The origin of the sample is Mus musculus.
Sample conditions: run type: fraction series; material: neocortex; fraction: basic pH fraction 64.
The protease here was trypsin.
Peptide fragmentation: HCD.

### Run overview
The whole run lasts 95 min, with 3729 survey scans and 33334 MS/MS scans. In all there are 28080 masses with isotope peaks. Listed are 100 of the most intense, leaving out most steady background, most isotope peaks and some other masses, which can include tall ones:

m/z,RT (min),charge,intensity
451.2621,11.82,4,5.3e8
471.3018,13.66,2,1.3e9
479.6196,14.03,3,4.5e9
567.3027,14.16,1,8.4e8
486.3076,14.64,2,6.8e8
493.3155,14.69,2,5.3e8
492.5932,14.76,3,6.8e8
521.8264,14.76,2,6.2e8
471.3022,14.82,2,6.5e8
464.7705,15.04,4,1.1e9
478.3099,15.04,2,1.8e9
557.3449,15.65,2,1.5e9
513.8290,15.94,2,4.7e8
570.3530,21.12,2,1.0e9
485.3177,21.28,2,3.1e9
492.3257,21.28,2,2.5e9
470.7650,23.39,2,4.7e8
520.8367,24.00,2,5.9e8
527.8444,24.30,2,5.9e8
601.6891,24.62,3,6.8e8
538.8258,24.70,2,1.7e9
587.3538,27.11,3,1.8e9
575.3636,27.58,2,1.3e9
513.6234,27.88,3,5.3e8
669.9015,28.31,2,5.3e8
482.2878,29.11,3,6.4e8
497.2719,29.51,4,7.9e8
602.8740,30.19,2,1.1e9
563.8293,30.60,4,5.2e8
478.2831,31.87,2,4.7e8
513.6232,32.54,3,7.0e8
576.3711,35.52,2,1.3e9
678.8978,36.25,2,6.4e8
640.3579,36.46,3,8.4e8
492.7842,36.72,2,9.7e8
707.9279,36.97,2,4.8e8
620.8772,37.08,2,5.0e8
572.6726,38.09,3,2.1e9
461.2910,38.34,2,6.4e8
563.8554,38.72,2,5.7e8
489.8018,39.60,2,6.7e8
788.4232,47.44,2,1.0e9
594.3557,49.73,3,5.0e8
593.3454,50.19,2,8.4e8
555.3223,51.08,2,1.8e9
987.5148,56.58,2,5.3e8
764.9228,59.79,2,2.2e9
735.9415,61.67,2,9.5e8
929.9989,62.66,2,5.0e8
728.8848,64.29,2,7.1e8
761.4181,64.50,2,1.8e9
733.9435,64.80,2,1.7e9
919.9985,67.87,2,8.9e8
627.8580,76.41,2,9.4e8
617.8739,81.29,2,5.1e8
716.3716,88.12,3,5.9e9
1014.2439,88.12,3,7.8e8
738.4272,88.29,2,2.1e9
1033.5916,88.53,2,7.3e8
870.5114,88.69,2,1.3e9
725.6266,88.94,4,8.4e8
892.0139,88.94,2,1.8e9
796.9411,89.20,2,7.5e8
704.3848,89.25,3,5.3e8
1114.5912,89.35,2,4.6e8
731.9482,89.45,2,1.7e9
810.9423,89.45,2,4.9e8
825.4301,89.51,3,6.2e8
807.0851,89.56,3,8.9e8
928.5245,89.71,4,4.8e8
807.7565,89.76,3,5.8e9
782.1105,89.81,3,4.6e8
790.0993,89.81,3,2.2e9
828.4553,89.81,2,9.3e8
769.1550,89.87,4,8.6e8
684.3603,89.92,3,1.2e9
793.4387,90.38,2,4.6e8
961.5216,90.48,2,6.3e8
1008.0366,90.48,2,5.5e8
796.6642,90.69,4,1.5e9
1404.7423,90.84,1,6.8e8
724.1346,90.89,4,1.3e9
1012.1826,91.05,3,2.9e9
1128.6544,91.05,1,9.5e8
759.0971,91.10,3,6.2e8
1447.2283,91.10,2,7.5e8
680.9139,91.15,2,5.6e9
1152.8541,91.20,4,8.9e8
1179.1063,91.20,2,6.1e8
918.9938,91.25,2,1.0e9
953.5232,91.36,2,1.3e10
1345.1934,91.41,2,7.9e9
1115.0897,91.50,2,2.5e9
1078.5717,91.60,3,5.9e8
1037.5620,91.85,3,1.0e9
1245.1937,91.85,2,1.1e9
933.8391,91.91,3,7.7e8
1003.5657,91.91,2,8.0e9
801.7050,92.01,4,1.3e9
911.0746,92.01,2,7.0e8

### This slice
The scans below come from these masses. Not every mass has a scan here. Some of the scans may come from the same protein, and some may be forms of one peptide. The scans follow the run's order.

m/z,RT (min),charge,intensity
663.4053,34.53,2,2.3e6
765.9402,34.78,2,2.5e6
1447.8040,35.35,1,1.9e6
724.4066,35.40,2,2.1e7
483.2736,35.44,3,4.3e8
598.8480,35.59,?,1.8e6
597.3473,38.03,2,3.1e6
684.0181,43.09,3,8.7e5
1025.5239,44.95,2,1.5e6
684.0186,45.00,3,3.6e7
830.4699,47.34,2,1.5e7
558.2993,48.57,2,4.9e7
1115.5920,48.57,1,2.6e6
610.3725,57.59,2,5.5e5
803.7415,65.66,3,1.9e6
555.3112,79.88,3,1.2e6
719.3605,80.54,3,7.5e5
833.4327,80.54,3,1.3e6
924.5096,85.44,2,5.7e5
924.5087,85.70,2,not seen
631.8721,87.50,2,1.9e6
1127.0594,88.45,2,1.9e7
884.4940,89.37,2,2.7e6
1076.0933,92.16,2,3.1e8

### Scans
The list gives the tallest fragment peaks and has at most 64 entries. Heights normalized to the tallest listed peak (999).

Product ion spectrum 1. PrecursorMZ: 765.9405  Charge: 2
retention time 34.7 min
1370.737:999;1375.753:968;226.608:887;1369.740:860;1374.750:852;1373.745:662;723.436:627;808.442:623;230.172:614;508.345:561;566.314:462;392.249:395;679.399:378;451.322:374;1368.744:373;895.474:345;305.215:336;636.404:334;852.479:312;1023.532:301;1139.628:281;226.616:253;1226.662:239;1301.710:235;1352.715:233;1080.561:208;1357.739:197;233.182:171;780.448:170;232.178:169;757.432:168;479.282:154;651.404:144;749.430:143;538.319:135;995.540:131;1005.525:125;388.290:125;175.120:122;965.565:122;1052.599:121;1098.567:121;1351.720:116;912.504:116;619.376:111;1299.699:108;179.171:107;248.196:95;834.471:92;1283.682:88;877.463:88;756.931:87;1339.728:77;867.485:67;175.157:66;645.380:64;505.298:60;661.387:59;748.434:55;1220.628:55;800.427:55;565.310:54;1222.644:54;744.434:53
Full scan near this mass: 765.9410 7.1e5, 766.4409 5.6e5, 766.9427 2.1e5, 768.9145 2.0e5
Fragment annotation:
m/z 451.322: y1+
m/z 508.345: y2+
m/z 636.404: y3+
m/z 723.436: y4+
m/z 852.479: y5+
m/z 965.565: y6+
m/z 1052.599: y7+
m/z 1139.628: y8+
m/z 392.249: b1+
m/z 479.282: b2+
m/z 566.314: b3+
m/z 679.399: b4+
m/z 808.442: b5+
m/z 895.474: b6+
m/z 1023.532: b7+
m/z 1080.561: b8+
m/z 619.376: y3-NH3+
m/z 834.471: y5-H2O+
m/z 661.387: b4-H2O+
m/z 877.463: b6-H2O+
m/z 1005.525: b7-H2O+
m/z 538.319: a3+
m/z 651.404: a4+
m/z 780.448: a5+
m/z 867.485: a6+
m/z 995.540: a7+
m/z 756.931: precursor-H2O++
m/z 757.432: precursor-NH3++
m/z 305.215: intact tag
Ranking:
1) [TMTpro]-SSSLESQGK[TMTpro]	high, 99%
From: FERM domain-containing protein 4A (Frmd4a, Q8BIE6)

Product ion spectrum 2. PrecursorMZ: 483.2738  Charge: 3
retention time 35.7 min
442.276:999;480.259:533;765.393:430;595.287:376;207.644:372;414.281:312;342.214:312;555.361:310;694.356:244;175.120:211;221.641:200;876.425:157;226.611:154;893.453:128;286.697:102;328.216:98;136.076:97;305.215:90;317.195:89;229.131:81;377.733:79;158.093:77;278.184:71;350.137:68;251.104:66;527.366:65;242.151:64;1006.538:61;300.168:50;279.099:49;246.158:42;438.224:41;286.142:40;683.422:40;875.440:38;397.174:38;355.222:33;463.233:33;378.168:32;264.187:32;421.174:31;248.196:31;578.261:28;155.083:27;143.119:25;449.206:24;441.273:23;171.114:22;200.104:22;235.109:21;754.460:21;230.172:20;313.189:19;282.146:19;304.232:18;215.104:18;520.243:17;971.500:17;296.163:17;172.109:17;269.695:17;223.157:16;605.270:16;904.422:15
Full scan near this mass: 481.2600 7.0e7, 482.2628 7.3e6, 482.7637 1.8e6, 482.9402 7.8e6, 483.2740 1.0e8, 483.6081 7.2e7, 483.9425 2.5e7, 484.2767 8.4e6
Fragment annotation:
m/z 175.120: y1+
m/z 246.158: y2+
m/z 317.195: y3+
m/z 480.259: y4+
m/z 595.287: y5+
m/z 694.356: y6+
m/z 765.393: y7+
m/z 893.453: y8+
m/z 1006.538: y9+
m/z 442.276: b1+
m/z 221.641: b1++
m/z 555.361: b2+
m/z 278.184: b2++
m/z 683.422: b3+
m/z 342.214: b3++
m/z 754.460: b4+
m/z 377.733: b4++
m/z 158.093: y1-NH3+
m/z 229.131: y2-NH3+
m/z 300.168: y3-NH3+
m/z 463.233: y4-NH3+
m/z 578.261: y5-NH3+
m/z 875.440: y8-H2O+
m/z 876.425: y8-NH3+
m/z 438.224: y8-H2O++
m/z 414.281: a1+
m/z 527.366: a2+
m/z 143.119: internal AV-CO
m/z 171.114: internal AV
m/z 172.109: internal QA-CO
m/z 200.104: internal QA
m/z 215.104: internal VD
m/z 235.109: internal YA
m/z 242.151: internal LQ
m/z 251.104: internal DY-CO
m/z 279.099: internal DY
m/z 286.142: internal AVD
m/z 313.189: internal LQA
m/z 350.137: internal DYA
m/z 378.168: internal VDY
m/z 421.174: internal DYAA
m/z 449.206: internal AVDY
m/z 136.076: Y immonium
m/z 305.215: intact tag
Ranking:
1) [TMTpro]-HLQAVDYAAR	high, 99%
From: Synaptic vesicle glycoprotein 2A (Sv2a, Q9JIS5)

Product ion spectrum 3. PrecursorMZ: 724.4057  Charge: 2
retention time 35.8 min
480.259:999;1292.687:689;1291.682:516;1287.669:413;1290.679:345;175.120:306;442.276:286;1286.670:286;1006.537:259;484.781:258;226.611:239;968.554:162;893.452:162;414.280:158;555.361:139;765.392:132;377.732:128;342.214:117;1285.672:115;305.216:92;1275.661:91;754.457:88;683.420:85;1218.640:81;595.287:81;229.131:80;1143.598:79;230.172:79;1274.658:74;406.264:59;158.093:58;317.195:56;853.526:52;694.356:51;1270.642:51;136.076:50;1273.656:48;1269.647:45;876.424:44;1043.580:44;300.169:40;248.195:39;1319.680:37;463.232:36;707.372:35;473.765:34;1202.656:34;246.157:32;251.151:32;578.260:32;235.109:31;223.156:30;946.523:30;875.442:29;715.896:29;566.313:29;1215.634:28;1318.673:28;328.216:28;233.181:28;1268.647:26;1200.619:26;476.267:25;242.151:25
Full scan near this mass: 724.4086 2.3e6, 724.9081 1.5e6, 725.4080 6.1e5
The same neutral mass as scan 2, in a different charge state and at about the same time. The peaks in common include scan 2's y2+, y3+, y4+, y5+, y6+, y7+, y8+ and y9+.
Fragment annotation:
m/z 175.120: y1+
m/z 246.157: y2+
m/z 317.195: y3+
m/z 480.259: y4+
m/z 595.287: y5+
m/z 694.356: y6+
m/z 765.392: y7+
m/z 893.452: y8+
m/z 1006.537: y9+
m/z 442.276: b1+
m/z 555.361: b2+
m/z 683.420: b3+
m/z 754.457: b4+
m/z 853.526: b5+
m/z 968.554: b6+
m/z 484.781: b6++
m/z 566.313: b7++
m/z 1202.656: b8+
m/z 158.093: y1-NH3+
m/z 229.131: y2-NH3+
m/z 300.169: y3-NH3+
m/z 463.232: y4-NH3+
m/z 578.260: y5-NH3+
m/z 875.442: y8-H2O+
m/z 876.424: y8-NH3+
m/z 476.267: b6-NH3++
m/z 414.280: a1+
m/z 715.896: precursor-NH3++
m/z 235.109: internal YA
m/z 242.151: internal LQ
m/z 136.076: Y immonium
m/z 305.216: intact tag
Ranking:
1) [TMTpro]-HLQAVDYAAR	high, 99%
From: Synaptic vesicle glycoprotein 2A (Sv2a, Q9JIS5)

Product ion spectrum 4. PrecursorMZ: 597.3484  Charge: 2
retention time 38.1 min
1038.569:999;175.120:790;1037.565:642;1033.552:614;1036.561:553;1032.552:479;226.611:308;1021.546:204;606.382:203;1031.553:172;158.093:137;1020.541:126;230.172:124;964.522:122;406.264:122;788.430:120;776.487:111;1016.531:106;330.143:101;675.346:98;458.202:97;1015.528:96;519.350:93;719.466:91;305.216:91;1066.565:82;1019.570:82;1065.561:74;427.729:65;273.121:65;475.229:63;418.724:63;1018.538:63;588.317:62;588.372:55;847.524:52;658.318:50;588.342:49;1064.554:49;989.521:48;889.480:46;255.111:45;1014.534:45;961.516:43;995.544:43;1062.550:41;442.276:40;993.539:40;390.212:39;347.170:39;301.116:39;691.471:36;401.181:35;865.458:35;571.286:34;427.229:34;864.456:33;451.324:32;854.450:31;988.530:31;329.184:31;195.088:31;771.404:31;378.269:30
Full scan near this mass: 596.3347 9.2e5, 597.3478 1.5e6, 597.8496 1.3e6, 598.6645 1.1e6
Fragment annotation:
m/z 175.120: y1+
m/z 347.170: y3+
m/z 475.229: y5+
m/z 588.317: y6+
m/z 675.346: y7+
m/z 788.430: y8+
m/z 406.264: b1+
m/z 519.350: b2+
m/z 606.382: b3+
m/z 719.466: b4+
m/z 776.487: b5+
m/z 847.524: b6+
m/z 1019.570: b8+
m/z 158.093: y1-NH3+
m/z 273.121: y2-NH3+
m/z 330.143: y3-NH3+
m/z 401.181: y4-NH3+
m/z 458.202: y5-NH3+
m/z 571.286: y6-NH3+
m/z 658.318: y7-NH3+
m/z 771.404: y8-NH3+
m/z 588.372: b3-H2O+
m/z 378.269: a1+
m/z 691.471: a4+
m/z 588.342: precursor-H2O++
m/z 301.116: internal GAGD
m/z 329.184: internal SLGA
m/z 305.216: intact tag
Ranking:
1) [TMTpro]-TISLGAGDR	high, 99%
From: Myotubularin-related protein 5 (Sbf1, Q6ZPE2)

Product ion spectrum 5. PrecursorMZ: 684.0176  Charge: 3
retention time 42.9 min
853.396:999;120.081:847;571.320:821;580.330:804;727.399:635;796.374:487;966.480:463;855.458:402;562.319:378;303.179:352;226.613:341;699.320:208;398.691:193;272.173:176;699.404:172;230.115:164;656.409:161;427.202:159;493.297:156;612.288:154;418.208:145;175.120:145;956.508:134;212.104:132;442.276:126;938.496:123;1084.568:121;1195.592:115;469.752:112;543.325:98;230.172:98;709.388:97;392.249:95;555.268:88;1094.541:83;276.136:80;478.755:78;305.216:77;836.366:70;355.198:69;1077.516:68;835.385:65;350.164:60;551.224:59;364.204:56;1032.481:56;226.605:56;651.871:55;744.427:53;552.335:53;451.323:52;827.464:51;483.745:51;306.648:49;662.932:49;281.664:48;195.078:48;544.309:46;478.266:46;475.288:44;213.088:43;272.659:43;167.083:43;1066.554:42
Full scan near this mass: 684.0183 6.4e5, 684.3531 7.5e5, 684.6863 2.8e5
Fragment annotation:
m/z 175.120: y1+
m/z 303.179: y3+
m/z 418.208: y4+
m/z 555.268: y5+
m/z 612.288: y6+
m/z 306.648: y6++
m/z 699.320: y7+
m/z 350.164: y7++
m/z 796.374: y8+
m/z 398.691: y8++
m/z 853.396: y9+
m/z 427.202: y9++
m/z 966.480: y10+
m/z 483.745: y10++
m/z 1094.541: y11+
m/z 1195.592: y12+
m/z 392.249: b1+
m/z 493.297: b2+
m/z 580.330: b3+
m/z 727.399: b4+
m/z 855.458: b5+
m/z 956.508: b6+
m/z 1084.568: b7+
m/z 835.385: y9-H2O+
m/z 836.366: y9-NH3+
m/z 1077.516: y11-NH3+
m/z 475.288: b2-H2O+
m/z 562.319: b3-H2O+
m/z 709.388: b4-H2O+
m/z 938.496: b6-H2O+
m/z 1066.554: b7-H2O+
m/z 552.335: a3+
m/z 699.404: a4+
m/z 827.464: a5+
m/z 212.104: internal QT-H2O
m/z 230.115: internal QT
m/z 276.136: internal FQ
m/z 355.198: internal LGPS
m/z 120.081: F immonium
m/z 305.216: intact tag
Ranking:
1) [TMTpro]-STSFQTQLGPSGHDAGR	high, 99%
From: BTB/POZ domain-containing protein 17 (Btbd17, Q9DB72)

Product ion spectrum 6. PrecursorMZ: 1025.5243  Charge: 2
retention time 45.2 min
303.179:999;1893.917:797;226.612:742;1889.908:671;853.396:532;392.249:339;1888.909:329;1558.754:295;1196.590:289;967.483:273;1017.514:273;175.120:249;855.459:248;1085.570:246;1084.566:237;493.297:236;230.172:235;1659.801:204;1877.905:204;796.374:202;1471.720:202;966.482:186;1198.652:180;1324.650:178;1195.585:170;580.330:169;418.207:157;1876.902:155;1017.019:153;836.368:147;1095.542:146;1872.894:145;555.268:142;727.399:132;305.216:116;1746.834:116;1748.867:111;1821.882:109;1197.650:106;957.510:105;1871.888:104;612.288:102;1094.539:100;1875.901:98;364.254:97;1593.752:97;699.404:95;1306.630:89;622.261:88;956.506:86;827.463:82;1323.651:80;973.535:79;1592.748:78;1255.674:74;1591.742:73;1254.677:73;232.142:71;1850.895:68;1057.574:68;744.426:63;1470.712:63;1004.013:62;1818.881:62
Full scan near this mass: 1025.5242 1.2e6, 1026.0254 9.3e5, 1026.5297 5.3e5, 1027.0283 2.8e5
The same neutral mass as scan 5, at another charge, but 2 min later. Shared peaks include that scan's y4+, y5+, y6+, y8+, y9+, y10+, y11+ and y12+.
Fragment annotation:
m/z 175.120: y1+
m/z 232.142: y2+
m/z 303.179: y3+
m/z 418.207: y4+
m/z 555.268: y5+
m/z 612.288: y6+
m/z 796.374: y8+
m/z 853.396: y9+
m/z 966.482: y10+
m/z 1094.539: y11+
m/z 1195.585: y12+
m/z 1323.651: y13+
m/z 1470.712: y14+
m/z 392.249: b1+
m/z 493.297: b2+
m/z 580.330: b3+
m/z 727.399: b4+
m/z 855.459: b5+
m/z 956.506: b6+
m/z 1084.566: b7+
m/z 1197.650: b8+
m/z 1254.677: b9+
m/z 836.368: y9-NH3+
m/z 1306.630: y13-NH3+
m/z 364.254: a1+
m/z 699.404: a4+
m/z 827.463: a5+
m/z 1017.019: precursor-NH3++
m/z 305.216: intact tag
m/z 1017.514: precursor-NH3++ 13C
m/z 1085.570: b7+ 13C
m/z 1255.674: b9+ 13C
Ranking:
1) [TMTpro]-STSFQTQLGPSGHDAGR	high, 99%
From: BTB/POZ domain-containing protein 17 (Btbd17, Q9DB72)

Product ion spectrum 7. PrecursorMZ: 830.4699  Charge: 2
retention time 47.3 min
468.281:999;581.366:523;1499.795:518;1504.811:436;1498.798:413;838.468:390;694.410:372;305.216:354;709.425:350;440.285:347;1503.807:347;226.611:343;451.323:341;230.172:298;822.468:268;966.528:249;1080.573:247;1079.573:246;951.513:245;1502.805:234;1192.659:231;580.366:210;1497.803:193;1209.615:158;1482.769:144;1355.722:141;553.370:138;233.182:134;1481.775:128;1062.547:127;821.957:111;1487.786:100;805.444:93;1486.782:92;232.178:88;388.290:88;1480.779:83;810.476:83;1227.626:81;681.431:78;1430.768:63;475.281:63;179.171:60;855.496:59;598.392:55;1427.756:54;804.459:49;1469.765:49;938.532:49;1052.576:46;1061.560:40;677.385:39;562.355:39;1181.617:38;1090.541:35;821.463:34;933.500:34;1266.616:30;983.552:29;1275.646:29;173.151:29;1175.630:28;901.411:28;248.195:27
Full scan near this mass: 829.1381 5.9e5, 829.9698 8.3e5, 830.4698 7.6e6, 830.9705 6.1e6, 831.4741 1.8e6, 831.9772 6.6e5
Fragment annotation:
m/z 451.323: y1+
m/z 580.366: y2+
m/z 694.410: y3+
m/z 822.468: y4+
m/z 951.513: y5+
m/z 1079.573: y6+
m/z 1192.659: y7+
m/z 468.281: b1+
m/z 581.366: b2+
m/z 709.425: b3+
m/z 838.468: b4+
m/z 966.528: b5+
m/z 1080.573: b6+
m/z 1209.615: b7+
m/z 562.355: y2-H2O+
m/z 677.385: y3-NH3+
m/z 804.459: y4-H2O+
m/z 805.444: y4-NH3+
m/z 933.500: y5-H2O+
m/z 1061.560: y6-H2O+
m/z 1175.630: y7-NH3+
m/z 440.285: a1+
m/z 553.370: a2+
m/z 681.431: a3+
m/z 810.476: a4+
m/z 938.532: a5+
m/z 1052.576: a6+
m/z 1181.617: a7+
m/z 821.463: precursor-H2O++
m/z 821.957: precursor-NH3++
m/z 305.216: intact tag
Ranking:
1) [TMTpro]-YIQEQNEK[TMTpro]	high, 99%
From: Golgin subfamily A member 7 (Golga7, Q91W53) (or a close relative)

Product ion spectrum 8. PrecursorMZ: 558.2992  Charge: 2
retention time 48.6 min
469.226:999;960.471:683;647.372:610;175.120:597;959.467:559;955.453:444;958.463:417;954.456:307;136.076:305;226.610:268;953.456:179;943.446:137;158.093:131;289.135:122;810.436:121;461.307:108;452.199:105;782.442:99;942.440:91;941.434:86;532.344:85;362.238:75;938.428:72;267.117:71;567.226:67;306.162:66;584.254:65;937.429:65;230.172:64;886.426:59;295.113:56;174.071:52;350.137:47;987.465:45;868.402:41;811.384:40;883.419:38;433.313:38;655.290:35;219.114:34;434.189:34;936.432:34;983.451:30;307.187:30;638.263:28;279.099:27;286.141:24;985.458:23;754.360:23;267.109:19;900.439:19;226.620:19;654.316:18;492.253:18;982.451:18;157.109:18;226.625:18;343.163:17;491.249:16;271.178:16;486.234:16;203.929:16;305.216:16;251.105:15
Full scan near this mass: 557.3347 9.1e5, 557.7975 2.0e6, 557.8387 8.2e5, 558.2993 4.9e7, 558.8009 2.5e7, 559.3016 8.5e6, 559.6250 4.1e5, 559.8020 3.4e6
Fragment annotation:
m/z 175.120: y1+
m/z 306.162: y2+
m/z 469.226: y3+
m/z 584.254: y4+
m/z 655.290: y5+
m/z 754.360: y6+
m/z 362.238: b1+
m/z 461.307: b2+
m/z 532.344: b3+
m/z 647.372: b4+
m/z 810.436: b5+
m/z 157.109: y1-H2O+
m/z 158.093: y1-NH3+
m/z 289.135: y2-NH3+
m/z 452.199: y3-NH3+
m/z 567.226: y4-NH3+
m/z 638.263: y5-NH3+
m/z 433.313: a2+
m/z 782.442: a5+
m/z 251.105: internal DY-CO
m/z 267.117: internal YM-CO
m/z 279.099: internal DY
m/z 286.141: internal VAD
m/z 295.113: internal YM
m/z 350.137: internal ADY
m/z 136.076: Y immonium
m/z 305.216: intact tag
Ranking:
1) [TMTpro]-GVADYMR	high, 99%
From: BTB/POZ domain-containing protein 17 (Btbd17, Q9DB72)

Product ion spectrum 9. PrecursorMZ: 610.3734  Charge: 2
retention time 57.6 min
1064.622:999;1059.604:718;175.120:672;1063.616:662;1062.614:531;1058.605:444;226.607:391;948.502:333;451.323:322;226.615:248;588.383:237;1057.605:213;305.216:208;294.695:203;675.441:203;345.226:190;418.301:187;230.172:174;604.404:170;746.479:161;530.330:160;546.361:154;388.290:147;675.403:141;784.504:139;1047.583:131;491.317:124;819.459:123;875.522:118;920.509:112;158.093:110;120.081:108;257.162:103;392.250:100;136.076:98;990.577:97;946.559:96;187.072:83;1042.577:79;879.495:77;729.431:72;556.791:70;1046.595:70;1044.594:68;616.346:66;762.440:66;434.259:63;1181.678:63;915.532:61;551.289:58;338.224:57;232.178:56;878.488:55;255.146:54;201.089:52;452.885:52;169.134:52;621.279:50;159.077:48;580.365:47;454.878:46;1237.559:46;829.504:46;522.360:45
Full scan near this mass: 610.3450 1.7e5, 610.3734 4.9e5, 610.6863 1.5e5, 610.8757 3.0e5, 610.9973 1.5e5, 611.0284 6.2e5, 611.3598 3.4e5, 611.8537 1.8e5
Fragment annotation:
m/z 175.120: y1+
m/z 345.226: y3+
m/z 616.346: y6+
m/z 729.431: y7+
m/z 392.250: b1+
m/z 491.317: b2+
m/z 604.404: b3+
m/z 675.441: b4+
m/z 746.479: b5+
m/z 875.522: b6+
m/z 946.559: b7+
m/z 158.093: y1-NH3+
m/z 257.162: y2-NH3+
m/z 305.216: intact tag
Ranking:
1) [TMTpro]-SVLAAEAVR	high, 99%
From: Apoptotic protease-activating factor 1 (Apaf1, O88879)
Likely co-fragmented peptide: [TMTpro]-LQESGEVPVHK[TMTpro], 3+, precursor 611.03. Ions: y1+ 451.323, b2+ 546.361, y2+ 588.383, b3+ 675.403, b4+ 762.440, y4+ 784.504, b5+ 819.459, b6+ 948.502

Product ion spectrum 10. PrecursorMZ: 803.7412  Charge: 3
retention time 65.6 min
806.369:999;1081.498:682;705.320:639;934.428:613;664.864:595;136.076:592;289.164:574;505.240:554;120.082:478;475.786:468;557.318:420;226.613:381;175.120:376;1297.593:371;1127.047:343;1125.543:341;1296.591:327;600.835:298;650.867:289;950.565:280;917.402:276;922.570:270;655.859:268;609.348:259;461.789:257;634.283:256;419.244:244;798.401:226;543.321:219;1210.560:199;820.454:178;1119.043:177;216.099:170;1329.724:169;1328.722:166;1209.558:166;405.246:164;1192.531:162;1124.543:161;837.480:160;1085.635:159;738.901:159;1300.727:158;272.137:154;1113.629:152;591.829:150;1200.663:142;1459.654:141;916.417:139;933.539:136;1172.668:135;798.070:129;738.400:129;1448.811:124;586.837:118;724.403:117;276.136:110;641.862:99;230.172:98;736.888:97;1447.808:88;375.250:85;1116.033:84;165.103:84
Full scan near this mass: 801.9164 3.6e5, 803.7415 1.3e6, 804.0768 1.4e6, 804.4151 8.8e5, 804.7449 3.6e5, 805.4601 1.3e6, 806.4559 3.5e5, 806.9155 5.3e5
Fragment annotation:
m/z 175.120: y1+
m/z 289.164: y2+
m/z 505.240: y4+
m/z 634.283: y5+
m/z 705.320: y6+
m/z 806.369: y7+
m/z 934.428: y8+
m/z 1081.498: y9+
m/z 1209.558: y10+
m/z 1296.591: y11+
m/z 1459.654: y12+
m/z 837.480: b5+
m/z 419.244: b5++
m/z 950.565: b6+
m/z 475.786: b6++
m/z 1113.629: b7+
m/z 557.318: b7++
m/z 1200.663: b8+
m/z 600.835: b8++
m/z 1328.722: b9+
m/z 664.864: b9++
m/z 738.400: b10++
m/z 272.137: y2-NH3+
m/z 916.417: y8-H2O+
m/z 917.402: y8-NH3+
m/z 1192.531: y10-NH3+
m/z 820.454: b5-NH3+
m/z 933.539: b6-NH3+
m/z 591.829: b8-H2O++
m/z 655.859: b9-H2O++
m/z 922.570: a6+
m/z 1085.635: a7+
m/z 1172.668: a8+
m/z 1300.727: a9+
m/z 798.070: precursor-NH3+++
m/z 216.099: internal SQ
m/z 276.136: internal QF
m/z 120.082: F immonium
m/z 136.076: Y immonium
m/z 738.901: b10++ 13C
m/z 798.401: precursor-NH3+++ 13C
m/z 1210.560: y10+ 13C
m/z 1297.593: y11+ 13C
m/z 1329.724: b9+ 13C
Ranking:
1) [TMTpro]-RSTSTLYSQFQTAESENR	high, 99%
From: Myotubularin-related protein 5 (Sbf1, Q6ZPE2)

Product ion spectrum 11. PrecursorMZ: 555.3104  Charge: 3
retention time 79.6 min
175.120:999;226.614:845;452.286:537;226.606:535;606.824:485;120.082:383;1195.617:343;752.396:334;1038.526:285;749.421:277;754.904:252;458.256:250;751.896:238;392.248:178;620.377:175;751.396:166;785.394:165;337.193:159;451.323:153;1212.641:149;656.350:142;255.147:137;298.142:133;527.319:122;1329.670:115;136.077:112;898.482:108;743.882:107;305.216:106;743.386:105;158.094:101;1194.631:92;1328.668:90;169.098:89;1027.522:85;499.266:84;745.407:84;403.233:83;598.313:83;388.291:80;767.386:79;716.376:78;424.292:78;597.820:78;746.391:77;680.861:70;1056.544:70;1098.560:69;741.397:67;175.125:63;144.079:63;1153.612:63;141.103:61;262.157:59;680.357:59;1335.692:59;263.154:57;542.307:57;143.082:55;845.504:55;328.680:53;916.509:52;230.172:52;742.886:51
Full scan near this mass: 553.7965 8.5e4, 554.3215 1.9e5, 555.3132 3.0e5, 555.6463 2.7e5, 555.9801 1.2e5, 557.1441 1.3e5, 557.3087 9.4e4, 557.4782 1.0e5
Fragment annotation:
m/z 175.120: y1+
m/z 403.233: y3+
m/z 337.193: y5++
m/z 458.256: y7++
m/z 1212.641: y10+
m/z 606.824: y10++
m/z 452.286: b1+
m/z 620.377: b3+
m/z 749.421: b4+
m/z 745.407: b10++
m/z 158.094: y1-NH3+
m/z 542.307: y4-NH3+
m/z 656.350: y5-NH3+
m/z 328.680: y5-NH3++
m/z 785.394: y6-NH3+
m/z 898.482: y7-NH3+
m/z 1027.522: y8-NH3+
m/z 1098.560: y9-NH3+
m/z 1194.631: y10-H2O+
m/z 1195.617: y10-NH3+
m/z 597.820: y10-H2O++
m/z 598.313: y10-NH3++
m/z 424.292: a1+
m/z 141.103: internal PA-CO
m/z 169.098: internal PA
m/z 298.142: internal PAE
m/z 499.266: internal NRID
m/z 120.082: F immonium
m/z 305.216: intact tag
Ranking:
1) [TMTpro]-FPAELENRIDR	high, 99%
From: Golgin subfamily A member 7 (Golga7, Q91W53)

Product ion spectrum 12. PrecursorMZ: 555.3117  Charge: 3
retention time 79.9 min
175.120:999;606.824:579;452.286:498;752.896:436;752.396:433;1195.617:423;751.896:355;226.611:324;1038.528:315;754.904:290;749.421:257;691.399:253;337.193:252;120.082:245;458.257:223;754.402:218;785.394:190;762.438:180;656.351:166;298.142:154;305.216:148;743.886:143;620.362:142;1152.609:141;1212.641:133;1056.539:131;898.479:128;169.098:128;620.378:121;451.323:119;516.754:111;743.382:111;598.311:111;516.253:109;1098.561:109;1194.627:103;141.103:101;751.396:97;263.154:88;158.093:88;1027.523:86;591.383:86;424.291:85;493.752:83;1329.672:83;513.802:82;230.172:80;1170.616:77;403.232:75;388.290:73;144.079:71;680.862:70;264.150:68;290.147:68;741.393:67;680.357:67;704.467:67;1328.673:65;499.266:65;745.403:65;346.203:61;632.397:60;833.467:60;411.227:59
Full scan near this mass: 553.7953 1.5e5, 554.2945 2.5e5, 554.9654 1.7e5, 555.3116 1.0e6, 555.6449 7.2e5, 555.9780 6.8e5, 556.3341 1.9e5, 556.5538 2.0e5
The same precursor as scan 11 and at about the same time. Shared peaks include scan 11's b4+, b10++, y1+, y3+, y5++, y7++, y10+ and y10++.
Fragment annotation:
m/z 175.120: y1+
m/z 290.147: y2+
m/z 403.232: y3+
m/z 337.193: y5++
m/z 458.257: y7++
m/z 1212.641: y10+
m/z 606.824: y10++
m/z 452.286: b1+
m/z 620.378: b3+
m/z 749.421: b4+
m/z 745.403: b10++
m/z 158.093: y1-NH3+
m/z 656.351: y5-NH3+
m/z 785.394: y6-NH3+
m/z 898.479: y7-NH3+
m/z 1027.523: y8-NH3+
m/z 1098.561: y9-NH3+
m/z 1194.627: y10-H2O+
m/z 1195.617: y10-NH3+
m/z 598.311: y10-NH3++
m/z 424.291: a1+
m/z 141.103: internal PA-CO
m/z 169.098: internal PA
m/z 298.142: internal PAE
m/z 411.227: internal PAEL
m/z 499.266: internal NRID
m/z 120.082: F immonium
m/z 305.216: intact tag
Ranking:
1) [TMTpro]-FPAELENRIDR	high, 99%
From: Golgin subfamily A member 7 (Golga7, Q91W53)

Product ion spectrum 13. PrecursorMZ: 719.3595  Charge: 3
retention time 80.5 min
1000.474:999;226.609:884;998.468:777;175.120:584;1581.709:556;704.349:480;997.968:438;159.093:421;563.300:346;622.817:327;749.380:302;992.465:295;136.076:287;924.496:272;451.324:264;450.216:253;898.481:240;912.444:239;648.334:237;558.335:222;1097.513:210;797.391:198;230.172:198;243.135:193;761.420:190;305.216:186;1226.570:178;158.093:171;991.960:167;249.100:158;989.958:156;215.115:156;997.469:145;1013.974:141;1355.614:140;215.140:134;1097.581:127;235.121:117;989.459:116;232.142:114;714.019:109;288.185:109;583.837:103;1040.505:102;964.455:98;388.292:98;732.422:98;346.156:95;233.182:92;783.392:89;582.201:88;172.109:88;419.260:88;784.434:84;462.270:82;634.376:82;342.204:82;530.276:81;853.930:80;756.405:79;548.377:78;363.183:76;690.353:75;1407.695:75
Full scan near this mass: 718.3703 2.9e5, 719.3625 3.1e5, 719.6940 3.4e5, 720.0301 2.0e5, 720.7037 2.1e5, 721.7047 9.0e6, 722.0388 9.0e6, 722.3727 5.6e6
Fragment annotation:
m/z 175.120: y1+
m/z 232.142: y2+
m/z 363.183: y3+
m/z 450.216: y4+
m/z 563.300: y5+
m/z 749.380: y6+
m/z 912.444: y7+
m/z 1040.505: y8+
m/z 1226.570: y10+
m/z 1355.614: y11+
m/z 1581.709: y13+
m/z 419.260: b1+
m/z 288.185: b2++
m/z 530.276: b6++
m/z 622.817: b8++
m/z 1407.695: b9+
m/z 704.349: b9++
m/z 797.391: b10++
m/z 853.930: b11++
m/z 158.093: y1-NH3+
m/z 215.115: y2-NH3+
m/z 346.156: y3-NH3+
m/z 558.335: b2-NH3+
m/z 784.434: b4-NH3+
m/z 136.076: Y immonium
m/z 159.093: W immonium
m/z 305.216: intact tag
Ranking:
1) [TMTpro]-NRPEEEGQYWLSMGR	high, 99%
From: GATOR1 complex protein DEPDC5 (Depdc5, P61460)

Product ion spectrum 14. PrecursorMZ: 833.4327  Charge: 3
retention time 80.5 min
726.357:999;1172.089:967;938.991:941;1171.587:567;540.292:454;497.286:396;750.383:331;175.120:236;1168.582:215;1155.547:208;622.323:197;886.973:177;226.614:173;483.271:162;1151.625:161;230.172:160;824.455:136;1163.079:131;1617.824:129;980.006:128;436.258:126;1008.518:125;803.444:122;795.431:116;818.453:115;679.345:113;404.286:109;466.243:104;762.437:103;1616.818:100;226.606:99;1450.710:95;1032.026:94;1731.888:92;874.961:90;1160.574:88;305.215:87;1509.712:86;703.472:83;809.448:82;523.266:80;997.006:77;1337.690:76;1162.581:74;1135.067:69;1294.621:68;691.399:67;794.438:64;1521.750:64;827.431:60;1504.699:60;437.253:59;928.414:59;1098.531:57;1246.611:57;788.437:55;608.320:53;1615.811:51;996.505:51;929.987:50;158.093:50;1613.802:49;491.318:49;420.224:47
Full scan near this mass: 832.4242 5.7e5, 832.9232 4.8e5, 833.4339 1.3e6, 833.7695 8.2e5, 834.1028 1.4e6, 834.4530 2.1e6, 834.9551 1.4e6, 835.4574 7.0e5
Fragment annotation:
m/z 175.120: y1+
m/z 483.271: y5+
m/z 540.292: y6+
m/z 726.357: y8+
m/z 928.414: y10+
m/z 1098.531: y12+
m/z 1155.547: y13+
m/z 874.961: y19++
m/z 938.991: y21++
m/z 996.505: y22++
m/z 1032.026: y23++
m/z 436.258: b1+
m/z 622.323: b3+
m/z 679.345: b4+
m/z 750.383: b5+
m/z 886.973: b16++
m/z 980.006: b18++
m/z 1008.518: b19++
m/z 158.093: y1-NH3+
m/z 466.243: y5-NH3+
m/z 523.266: y6-NH3+
m/z 1294.621: y14-NH3+
m/z 1450.710: y16-NH3+
m/z 1521.750: y17-NH3+
m/z 1731.888: y19-NH3+
m/z 929.987: y21-H2O++
m/z 827.431: precursor-H2O+++
m/z 305.215: intact tag
m/z 997.006: y22++ 13C
Ranking:
1) [TMTpro]-MADGAPLAGVRGGLSDGEGPPGGR	high, 99%
From: Synaptic vesicle glycoprotein 2A (Sv2a, Q9JIS5)

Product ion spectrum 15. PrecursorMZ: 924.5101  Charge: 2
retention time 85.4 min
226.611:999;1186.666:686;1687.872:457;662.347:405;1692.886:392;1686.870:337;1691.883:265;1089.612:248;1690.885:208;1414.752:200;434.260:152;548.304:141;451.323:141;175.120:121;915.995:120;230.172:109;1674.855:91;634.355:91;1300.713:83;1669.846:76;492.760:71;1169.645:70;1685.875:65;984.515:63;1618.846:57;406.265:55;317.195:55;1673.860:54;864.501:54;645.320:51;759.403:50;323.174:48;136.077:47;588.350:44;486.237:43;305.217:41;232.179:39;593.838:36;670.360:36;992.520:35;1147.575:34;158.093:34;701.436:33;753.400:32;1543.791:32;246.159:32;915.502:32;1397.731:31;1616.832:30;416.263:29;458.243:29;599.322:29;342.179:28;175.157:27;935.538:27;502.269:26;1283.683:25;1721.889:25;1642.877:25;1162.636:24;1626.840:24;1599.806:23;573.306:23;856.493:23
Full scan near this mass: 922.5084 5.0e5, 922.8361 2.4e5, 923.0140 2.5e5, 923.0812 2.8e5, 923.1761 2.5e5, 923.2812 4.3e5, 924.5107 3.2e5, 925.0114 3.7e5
Fragment annotation:
m/z 175.120: y1+
m/z 246.159: y2+
m/z 317.195: y3+
m/z 416.263: y4+
m/z 588.350: y6+
m/z 701.436: y7+
m/z 864.501: y8+
m/z 935.538: y9+
m/z 1089.612: y11+
m/z 1186.666: y12+
m/z 593.838: y12++
m/z 1300.713: y13+
m/z 1414.752: y14+
m/z 434.260: b1+
m/z 548.304: b2+
m/z 662.347: b3+
m/z 759.403: b4+
m/z 984.515: b7+
m/z 1147.575: b8+
m/z 158.093: y1-NH3+
m/z 1169.645: y12-NH3+
m/z 1283.683: y13-NH3+
m/z 1397.731: y14-NH3+
m/z 645.320: b3-NH3+
m/z 406.265: a1+
m/z 634.355: a3+
m/z 915.502: precursor-H2O++
m/z 915.995: precursor-NH3++
m/z 323.174: internal PPGA
m/z 486.237: internal PPGAY
m/z 502.269: internal PGAYL
m/z 573.306: internal PGAYLA
m/z 599.322: internal PPGAYL
m/z 136.077: Y immonium
m/z 305.217: intact tag
Ranking:
1) [TMTpro]-ENNPPGAYLATVAAR	high, 99%
From: Protocadherin-8 (Pcdh8, Q7TSK3)

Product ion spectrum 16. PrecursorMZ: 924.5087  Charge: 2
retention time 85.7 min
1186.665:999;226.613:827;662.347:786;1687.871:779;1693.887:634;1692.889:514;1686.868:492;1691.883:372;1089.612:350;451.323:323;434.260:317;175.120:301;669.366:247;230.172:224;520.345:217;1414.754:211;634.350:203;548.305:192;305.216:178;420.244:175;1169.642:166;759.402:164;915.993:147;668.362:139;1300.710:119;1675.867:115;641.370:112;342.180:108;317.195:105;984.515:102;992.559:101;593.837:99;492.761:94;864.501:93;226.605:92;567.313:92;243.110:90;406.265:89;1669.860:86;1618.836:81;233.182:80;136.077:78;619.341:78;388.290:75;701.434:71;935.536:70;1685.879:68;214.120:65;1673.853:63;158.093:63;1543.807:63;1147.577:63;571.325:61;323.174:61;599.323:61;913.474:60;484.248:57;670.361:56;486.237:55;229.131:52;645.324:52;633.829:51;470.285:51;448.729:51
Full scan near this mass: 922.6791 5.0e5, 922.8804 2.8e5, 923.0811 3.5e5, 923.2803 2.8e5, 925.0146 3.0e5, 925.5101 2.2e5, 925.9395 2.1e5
The same precursor as scan 15 and at about the same time. Recurring here: that scan's y7+, y8+, y9+, y11+, y12+, y12++, y13+ and y14+.
Fragment annotation:
m/z 175.120: y1+
m/z 317.195: y3+
m/z 701.434: y7+
m/z 864.501: y8+
m/z 935.536: y9+
m/z 992.559: y10+
m/z 1089.612: y11+
m/z 1186.665: y12+
m/z 593.837: y12++
m/z 1300.710: y13+
m/z 1414.754: y14+
m/z 434.260: b1+
m/z 548.305: b2+
m/z 662.347: b3+
m/z 759.402: b4+
m/z 913.474: b6+
m/z 984.515: b7+
m/z 1147.577: b8+
m/z 158.093: y1-NH3+
m/z 229.131: y2-NH3+
m/z 571.325: y6-NH3+
m/z 1169.642: y12-NH3+
m/z 645.324: b3-NH3+
m/z 406.265: a1+
m/z 634.350: a3+
m/z 915.993: precursor-NH3++
m/z 323.174: internal PPGA
m/z 486.237: internal PPGAY
m/z 599.323: internal PPGAYL
m/z 136.077: Y immonium
m/z 305.216: intact tag
Ranking:
1) [TMTpro]-ENNPPGAYLATVAAR	high, 99%
From: Protocadherin-8 (Pcdh8, Q7TSK3)

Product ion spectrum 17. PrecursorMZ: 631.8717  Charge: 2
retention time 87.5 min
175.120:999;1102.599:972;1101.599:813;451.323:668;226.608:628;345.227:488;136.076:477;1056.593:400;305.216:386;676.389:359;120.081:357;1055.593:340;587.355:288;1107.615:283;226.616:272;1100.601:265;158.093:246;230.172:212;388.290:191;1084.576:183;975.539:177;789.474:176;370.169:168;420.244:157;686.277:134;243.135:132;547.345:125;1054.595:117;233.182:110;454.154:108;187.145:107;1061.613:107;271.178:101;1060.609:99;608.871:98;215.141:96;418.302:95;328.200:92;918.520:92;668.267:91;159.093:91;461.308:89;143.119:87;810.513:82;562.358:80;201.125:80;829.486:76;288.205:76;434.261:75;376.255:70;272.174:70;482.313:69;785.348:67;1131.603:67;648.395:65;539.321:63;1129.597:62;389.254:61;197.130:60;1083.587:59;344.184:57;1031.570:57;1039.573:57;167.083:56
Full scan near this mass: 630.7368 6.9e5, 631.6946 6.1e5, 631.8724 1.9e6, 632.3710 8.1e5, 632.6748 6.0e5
Fragment annotation:
m/z 175.120: y1+
m/z 288.205: y2+
m/z 345.227: y3+
m/z 587.355: y5+
m/z 829.486: y7+
m/z 434.261: b1+
m/z 547.345: b2+
m/z 676.389: b3+
m/z 789.474: b4+
m/z 918.520: b5+
m/z 975.539: b6+
m/z 158.093: y1-NH3+
m/z 271.178: y2-NH3+
m/z 328.200: y3-NH3+
m/z 648.395: a3+
m/z 305.216: intact tag
Ranking:
1) [TMTpro]-ELELEGLR	high, 99%
From: Coiled-coil domain-containing protein 30 (Ccdc30, Q8BVF4)

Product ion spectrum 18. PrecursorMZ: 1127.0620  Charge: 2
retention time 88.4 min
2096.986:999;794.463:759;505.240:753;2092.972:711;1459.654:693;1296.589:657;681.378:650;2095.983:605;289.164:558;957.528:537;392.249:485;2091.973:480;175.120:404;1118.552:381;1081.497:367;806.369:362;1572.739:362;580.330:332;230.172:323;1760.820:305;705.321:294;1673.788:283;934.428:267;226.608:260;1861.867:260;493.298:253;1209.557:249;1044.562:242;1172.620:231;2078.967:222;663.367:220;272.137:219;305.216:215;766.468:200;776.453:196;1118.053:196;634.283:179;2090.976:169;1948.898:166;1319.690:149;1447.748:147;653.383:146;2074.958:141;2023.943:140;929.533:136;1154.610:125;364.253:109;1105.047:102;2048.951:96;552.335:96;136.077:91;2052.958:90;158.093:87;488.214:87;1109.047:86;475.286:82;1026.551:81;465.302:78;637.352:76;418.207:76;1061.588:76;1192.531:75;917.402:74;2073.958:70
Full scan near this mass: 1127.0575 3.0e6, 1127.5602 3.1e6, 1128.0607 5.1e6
Relative to scan 10, this peptide measures about 156.09 Da lighter. Shared peaks include that scan's y5+, y6+, y7+, y8+, y9+, y10+, y11+ and y12+. Shifted by that mass: that scan's b5+ to 681.378 (b4+ here), b6+ to 794.463 (b5+ here), b7+ to 957.528 (b6+ here), b8+ to 1044.562 (b7+ here), b9+ to 1172.620 (b8+ here).
Fragment annotation:
m/z 175.120: y1+
m/z 289.164: y2+
m/z 418.207: y3+
m/z 505.240: y4+
m/z 634.283: y5+
m/z 705.321: y6+
m/z 806.369: y7+
m/z 934.428: y8+
m/z 1081.497: y9+
m/z 1209.557: y10+
m/z 1296.589: y11+
m/z 1459.654: y12+
m/z 1572.739: y13+
m/z 1673.788: y14+
m/z 1760.820: y15+
m/z 1861.867: y16+
m/z 392.249: b1+
m/z 493.298: b2+
m/z 580.330: b3+
m/z 681.378: b4+
m/z 794.463: b5+
m/z 957.528: b6+
m/z 1044.562: b7+
m/z 1172.620: b8+
m/z 1319.690: b9+
m/z 1447.748: b10+
m/z 158.093: y1-NH3+
m/z 272.137: y2-NH3+
m/z 488.214: y4-NH3+
m/z 917.402: y8-NH3+
m/z 1192.531: y10-NH3+
m/z 475.286: b2-H2O+
m/z 663.367: b4-H2O+
m/z 776.453: b5-H2O+
m/z 1026.551: b7-H2O+
m/z 1154.610: b8-H2O+
m/z 364.253: a1+
m/z 465.302: a2+
m/z 552.335: a3+
m/z 653.383: a4+
m/z 766.468: a5+
m/z 929.533: a6+
m/z 1118.053: precursor-H2O++
m/z 1118.552: precursor-NH3++
m/z 136.077: Y immonium
m/z 305.216: intact tag
Ranking:
1) [TMTpro]-STSTLYSQFQTAESENR	high, 99%
From: Myotubularin-related protein 5 (Sbf1, Q6ZPE2)

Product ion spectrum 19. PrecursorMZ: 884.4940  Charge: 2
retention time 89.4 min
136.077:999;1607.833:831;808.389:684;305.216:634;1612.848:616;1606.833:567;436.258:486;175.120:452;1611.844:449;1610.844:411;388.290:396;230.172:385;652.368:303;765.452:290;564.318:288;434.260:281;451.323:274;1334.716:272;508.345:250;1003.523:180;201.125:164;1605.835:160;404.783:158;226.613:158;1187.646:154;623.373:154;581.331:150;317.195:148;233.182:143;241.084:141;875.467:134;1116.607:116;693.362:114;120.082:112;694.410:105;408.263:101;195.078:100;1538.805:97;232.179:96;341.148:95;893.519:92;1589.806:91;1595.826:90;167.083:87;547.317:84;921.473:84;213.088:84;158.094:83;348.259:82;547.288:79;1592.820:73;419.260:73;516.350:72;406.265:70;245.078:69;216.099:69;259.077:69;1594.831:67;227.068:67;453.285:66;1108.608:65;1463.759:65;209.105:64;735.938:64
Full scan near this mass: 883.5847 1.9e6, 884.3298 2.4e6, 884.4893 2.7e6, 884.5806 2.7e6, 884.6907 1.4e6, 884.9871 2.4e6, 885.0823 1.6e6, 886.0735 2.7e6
Fragment annotation:
m/z 175.120: y1+
m/z 317.195: y3+
m/z 547.288: y5+
m/z 875.467: y8+
m/z 1003.523: y9+
m/z 1116.607: y10+
m/z 1187.646: y11+
m/z 1334.716: y12+
m/z 434.260: b1+
m/z 581.331: b2+
m/z 652.368: b3+
m/z 765.452: b4+
m/z 893.519: b5+
m/z 1108.608: b7+
m/z 158.094: y1-NH3+
m/z 406.265: a1+
m/z 120.082: F immonium
m/z 305.216: intact tag
Ranking:
1) [TMTpro]-EFAIQSQITEAAR	fairly high, 90%
From: FERM domain-containing protein 4A (Frmd4a, Q8BIE6)

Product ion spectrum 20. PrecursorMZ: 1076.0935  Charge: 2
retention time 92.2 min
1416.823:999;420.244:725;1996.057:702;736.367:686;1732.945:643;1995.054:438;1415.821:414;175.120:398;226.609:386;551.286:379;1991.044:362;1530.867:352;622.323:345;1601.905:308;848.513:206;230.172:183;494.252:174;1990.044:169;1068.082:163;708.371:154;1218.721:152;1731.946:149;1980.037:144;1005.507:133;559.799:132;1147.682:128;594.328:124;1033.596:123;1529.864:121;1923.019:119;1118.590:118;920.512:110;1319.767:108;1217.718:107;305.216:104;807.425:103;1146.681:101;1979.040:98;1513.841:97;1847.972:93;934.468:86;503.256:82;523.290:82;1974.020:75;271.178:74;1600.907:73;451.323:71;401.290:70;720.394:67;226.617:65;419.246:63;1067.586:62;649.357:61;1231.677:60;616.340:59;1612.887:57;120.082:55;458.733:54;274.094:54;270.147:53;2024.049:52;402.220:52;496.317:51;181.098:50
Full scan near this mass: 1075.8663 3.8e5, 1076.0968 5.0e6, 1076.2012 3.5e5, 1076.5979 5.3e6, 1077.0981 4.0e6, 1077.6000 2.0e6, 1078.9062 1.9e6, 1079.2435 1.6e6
Fragment annotation:
m/z 175.120: y1+
m/z 419.246: y3+
m/z 649.357: y5+
m/z 720.394: y6+
m/z 807.425: y7+
m/z 920.512: y8+
m/z 1033.596: y9+
m/z 1146.681: y10+
m/z 1217.718: y11+
m/z 1415.821: y13+
m/z 1529.864: y14+
m/z 1600.907: y15+
m/z 1731.946: y16+
m/z 420.244: b1+
m/z 551.286: b2+
m/z 622.323: b3+
m/z 736.367: b4+
m/z 934.468: b6+
m/z 1005.507: b7+
m/z 1118.590: b8+
m/z 1231.677: b9+
m/z 1601.905: b13+
m/z 1732.945: b14+
m/z 271.178: y2-NH3+
m/z 402.220: y3-NH3+
m/z 523.290: a2+
m/z 594.328: a3+
m/z 708.371: a4+
m/z 1067.586: precursor-NH3++
m/z 270.147: internal PTA
m/z 496.317: internal PTALL
m/z 305.216: intact tag
m/z 1147.682: y10+ 13C
m/z 1218.721: y11+ 13C
Ranking:
1) [TMTpro]-DMANPTALLLSAVMMLR	high, 99%
From: Isocitrate dehydrogenase [NAD] subunit alpha, mitochondrial (Idh3a, Q9D6R2)

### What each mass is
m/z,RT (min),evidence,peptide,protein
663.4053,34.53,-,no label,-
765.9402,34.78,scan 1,[TMTpro]-SSSLESQGK[TMTpro],Frmd4a
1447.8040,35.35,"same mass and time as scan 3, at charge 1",[TMTpro]-HLQAVDYAAR,Sv2a
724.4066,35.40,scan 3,[TMTpro]-HLQAVDYAAR,Sv2a
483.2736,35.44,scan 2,[TMTpro]-HLQAVDYAAR,Sv2a
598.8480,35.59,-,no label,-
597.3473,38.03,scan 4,[TMTpro]-TISLGAGDR,Sbf1
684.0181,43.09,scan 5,[TMTpro]-STSFQTQLGPSGHDAGR,Btbd17
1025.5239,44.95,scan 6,[TMTpro]-STSFQTQLGPSGHDAGR,Btbd17
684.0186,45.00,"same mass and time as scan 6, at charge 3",[TMTpro]-STSFQTQLGPSGHDAGR,Btbd17
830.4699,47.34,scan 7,[TMTpro]-YIQEQNEK[TMTpro],Golga7 (or a close relative)
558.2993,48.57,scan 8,[TMTpro]-GVADYMR,Btbd17
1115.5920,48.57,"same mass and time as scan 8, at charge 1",[TMTpro]-GVADYMR,Btbd17
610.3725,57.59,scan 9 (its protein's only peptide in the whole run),[TMTpro]-SVLAAEAVR,Apaf1 (rests on one peptide)
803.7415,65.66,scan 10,[TMTpro]-RSTSTLYSQFQTAESENR,Sbf1
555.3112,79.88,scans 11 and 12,[TMTpro]-FPAELENRIDR,Golga7
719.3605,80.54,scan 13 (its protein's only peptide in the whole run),[TMTpro]-NRPEEEGQYWLSMGR,Depdc5 (rests on one peptide)
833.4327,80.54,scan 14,[TMTpro]-MADGAPLAGVRGGLSDGEGPPGGR,Sv2a
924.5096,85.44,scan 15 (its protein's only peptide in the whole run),[TMTpro]-ENNPPGAYLATVAAR,Pcdh8 (rests on one peptide)
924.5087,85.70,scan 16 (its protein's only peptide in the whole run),[TMTpro]-ENNPPGAYLATVAAR,Pcdh8 (rests on one peptide)
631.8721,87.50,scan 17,[TMTpro]-ELELEGLR,Ccdc30
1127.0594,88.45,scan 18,[TMTpro]-STSTLYSQFQTAESENR,Sbf1
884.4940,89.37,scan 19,[TMTpro]-EFAIQSQITEAAR,Frmd4a
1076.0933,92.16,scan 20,[TMTpro]-DMANPTALLLSAVMMLR,Idh3a

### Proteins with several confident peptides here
- Scans 1 and 19: 2 peptides of FERM domain-containing protein 4A (Frmd4a, Q8BIE6). These scans cover residues 453-465 and 694-702 of its 1020 residues.
- Scans 2, 3 and 14: 2 peptides of Synaptic vesicle glycoprotein 2A (Sv2a, Q9JIS5). These scans cover residues 113-136 and 474-483 of its 742 residues.
- Scans 4, 10 and 18: 3 peptides of Myotubularin-related protein 5 (Sbf1, Q6ZPE2). These scans cover residues 185-193 and 1745-1762 of its 1867 residues.
- Scans 5, 6 and 8: 2 peptides of BTB/POZ domain-containing protein 17 (Btbd17, Q9DB72). These scans cover residues 153-159 and 336-352 of its 478 residues.
- Scans 7, 11 and 12: 2 peptides of Golgin subfamily A member 7 (Golga7, Q91W53). These scans cover residues 30-40 and 96-103 of its 137 residues. 1 of the peptides could also come from a close relative.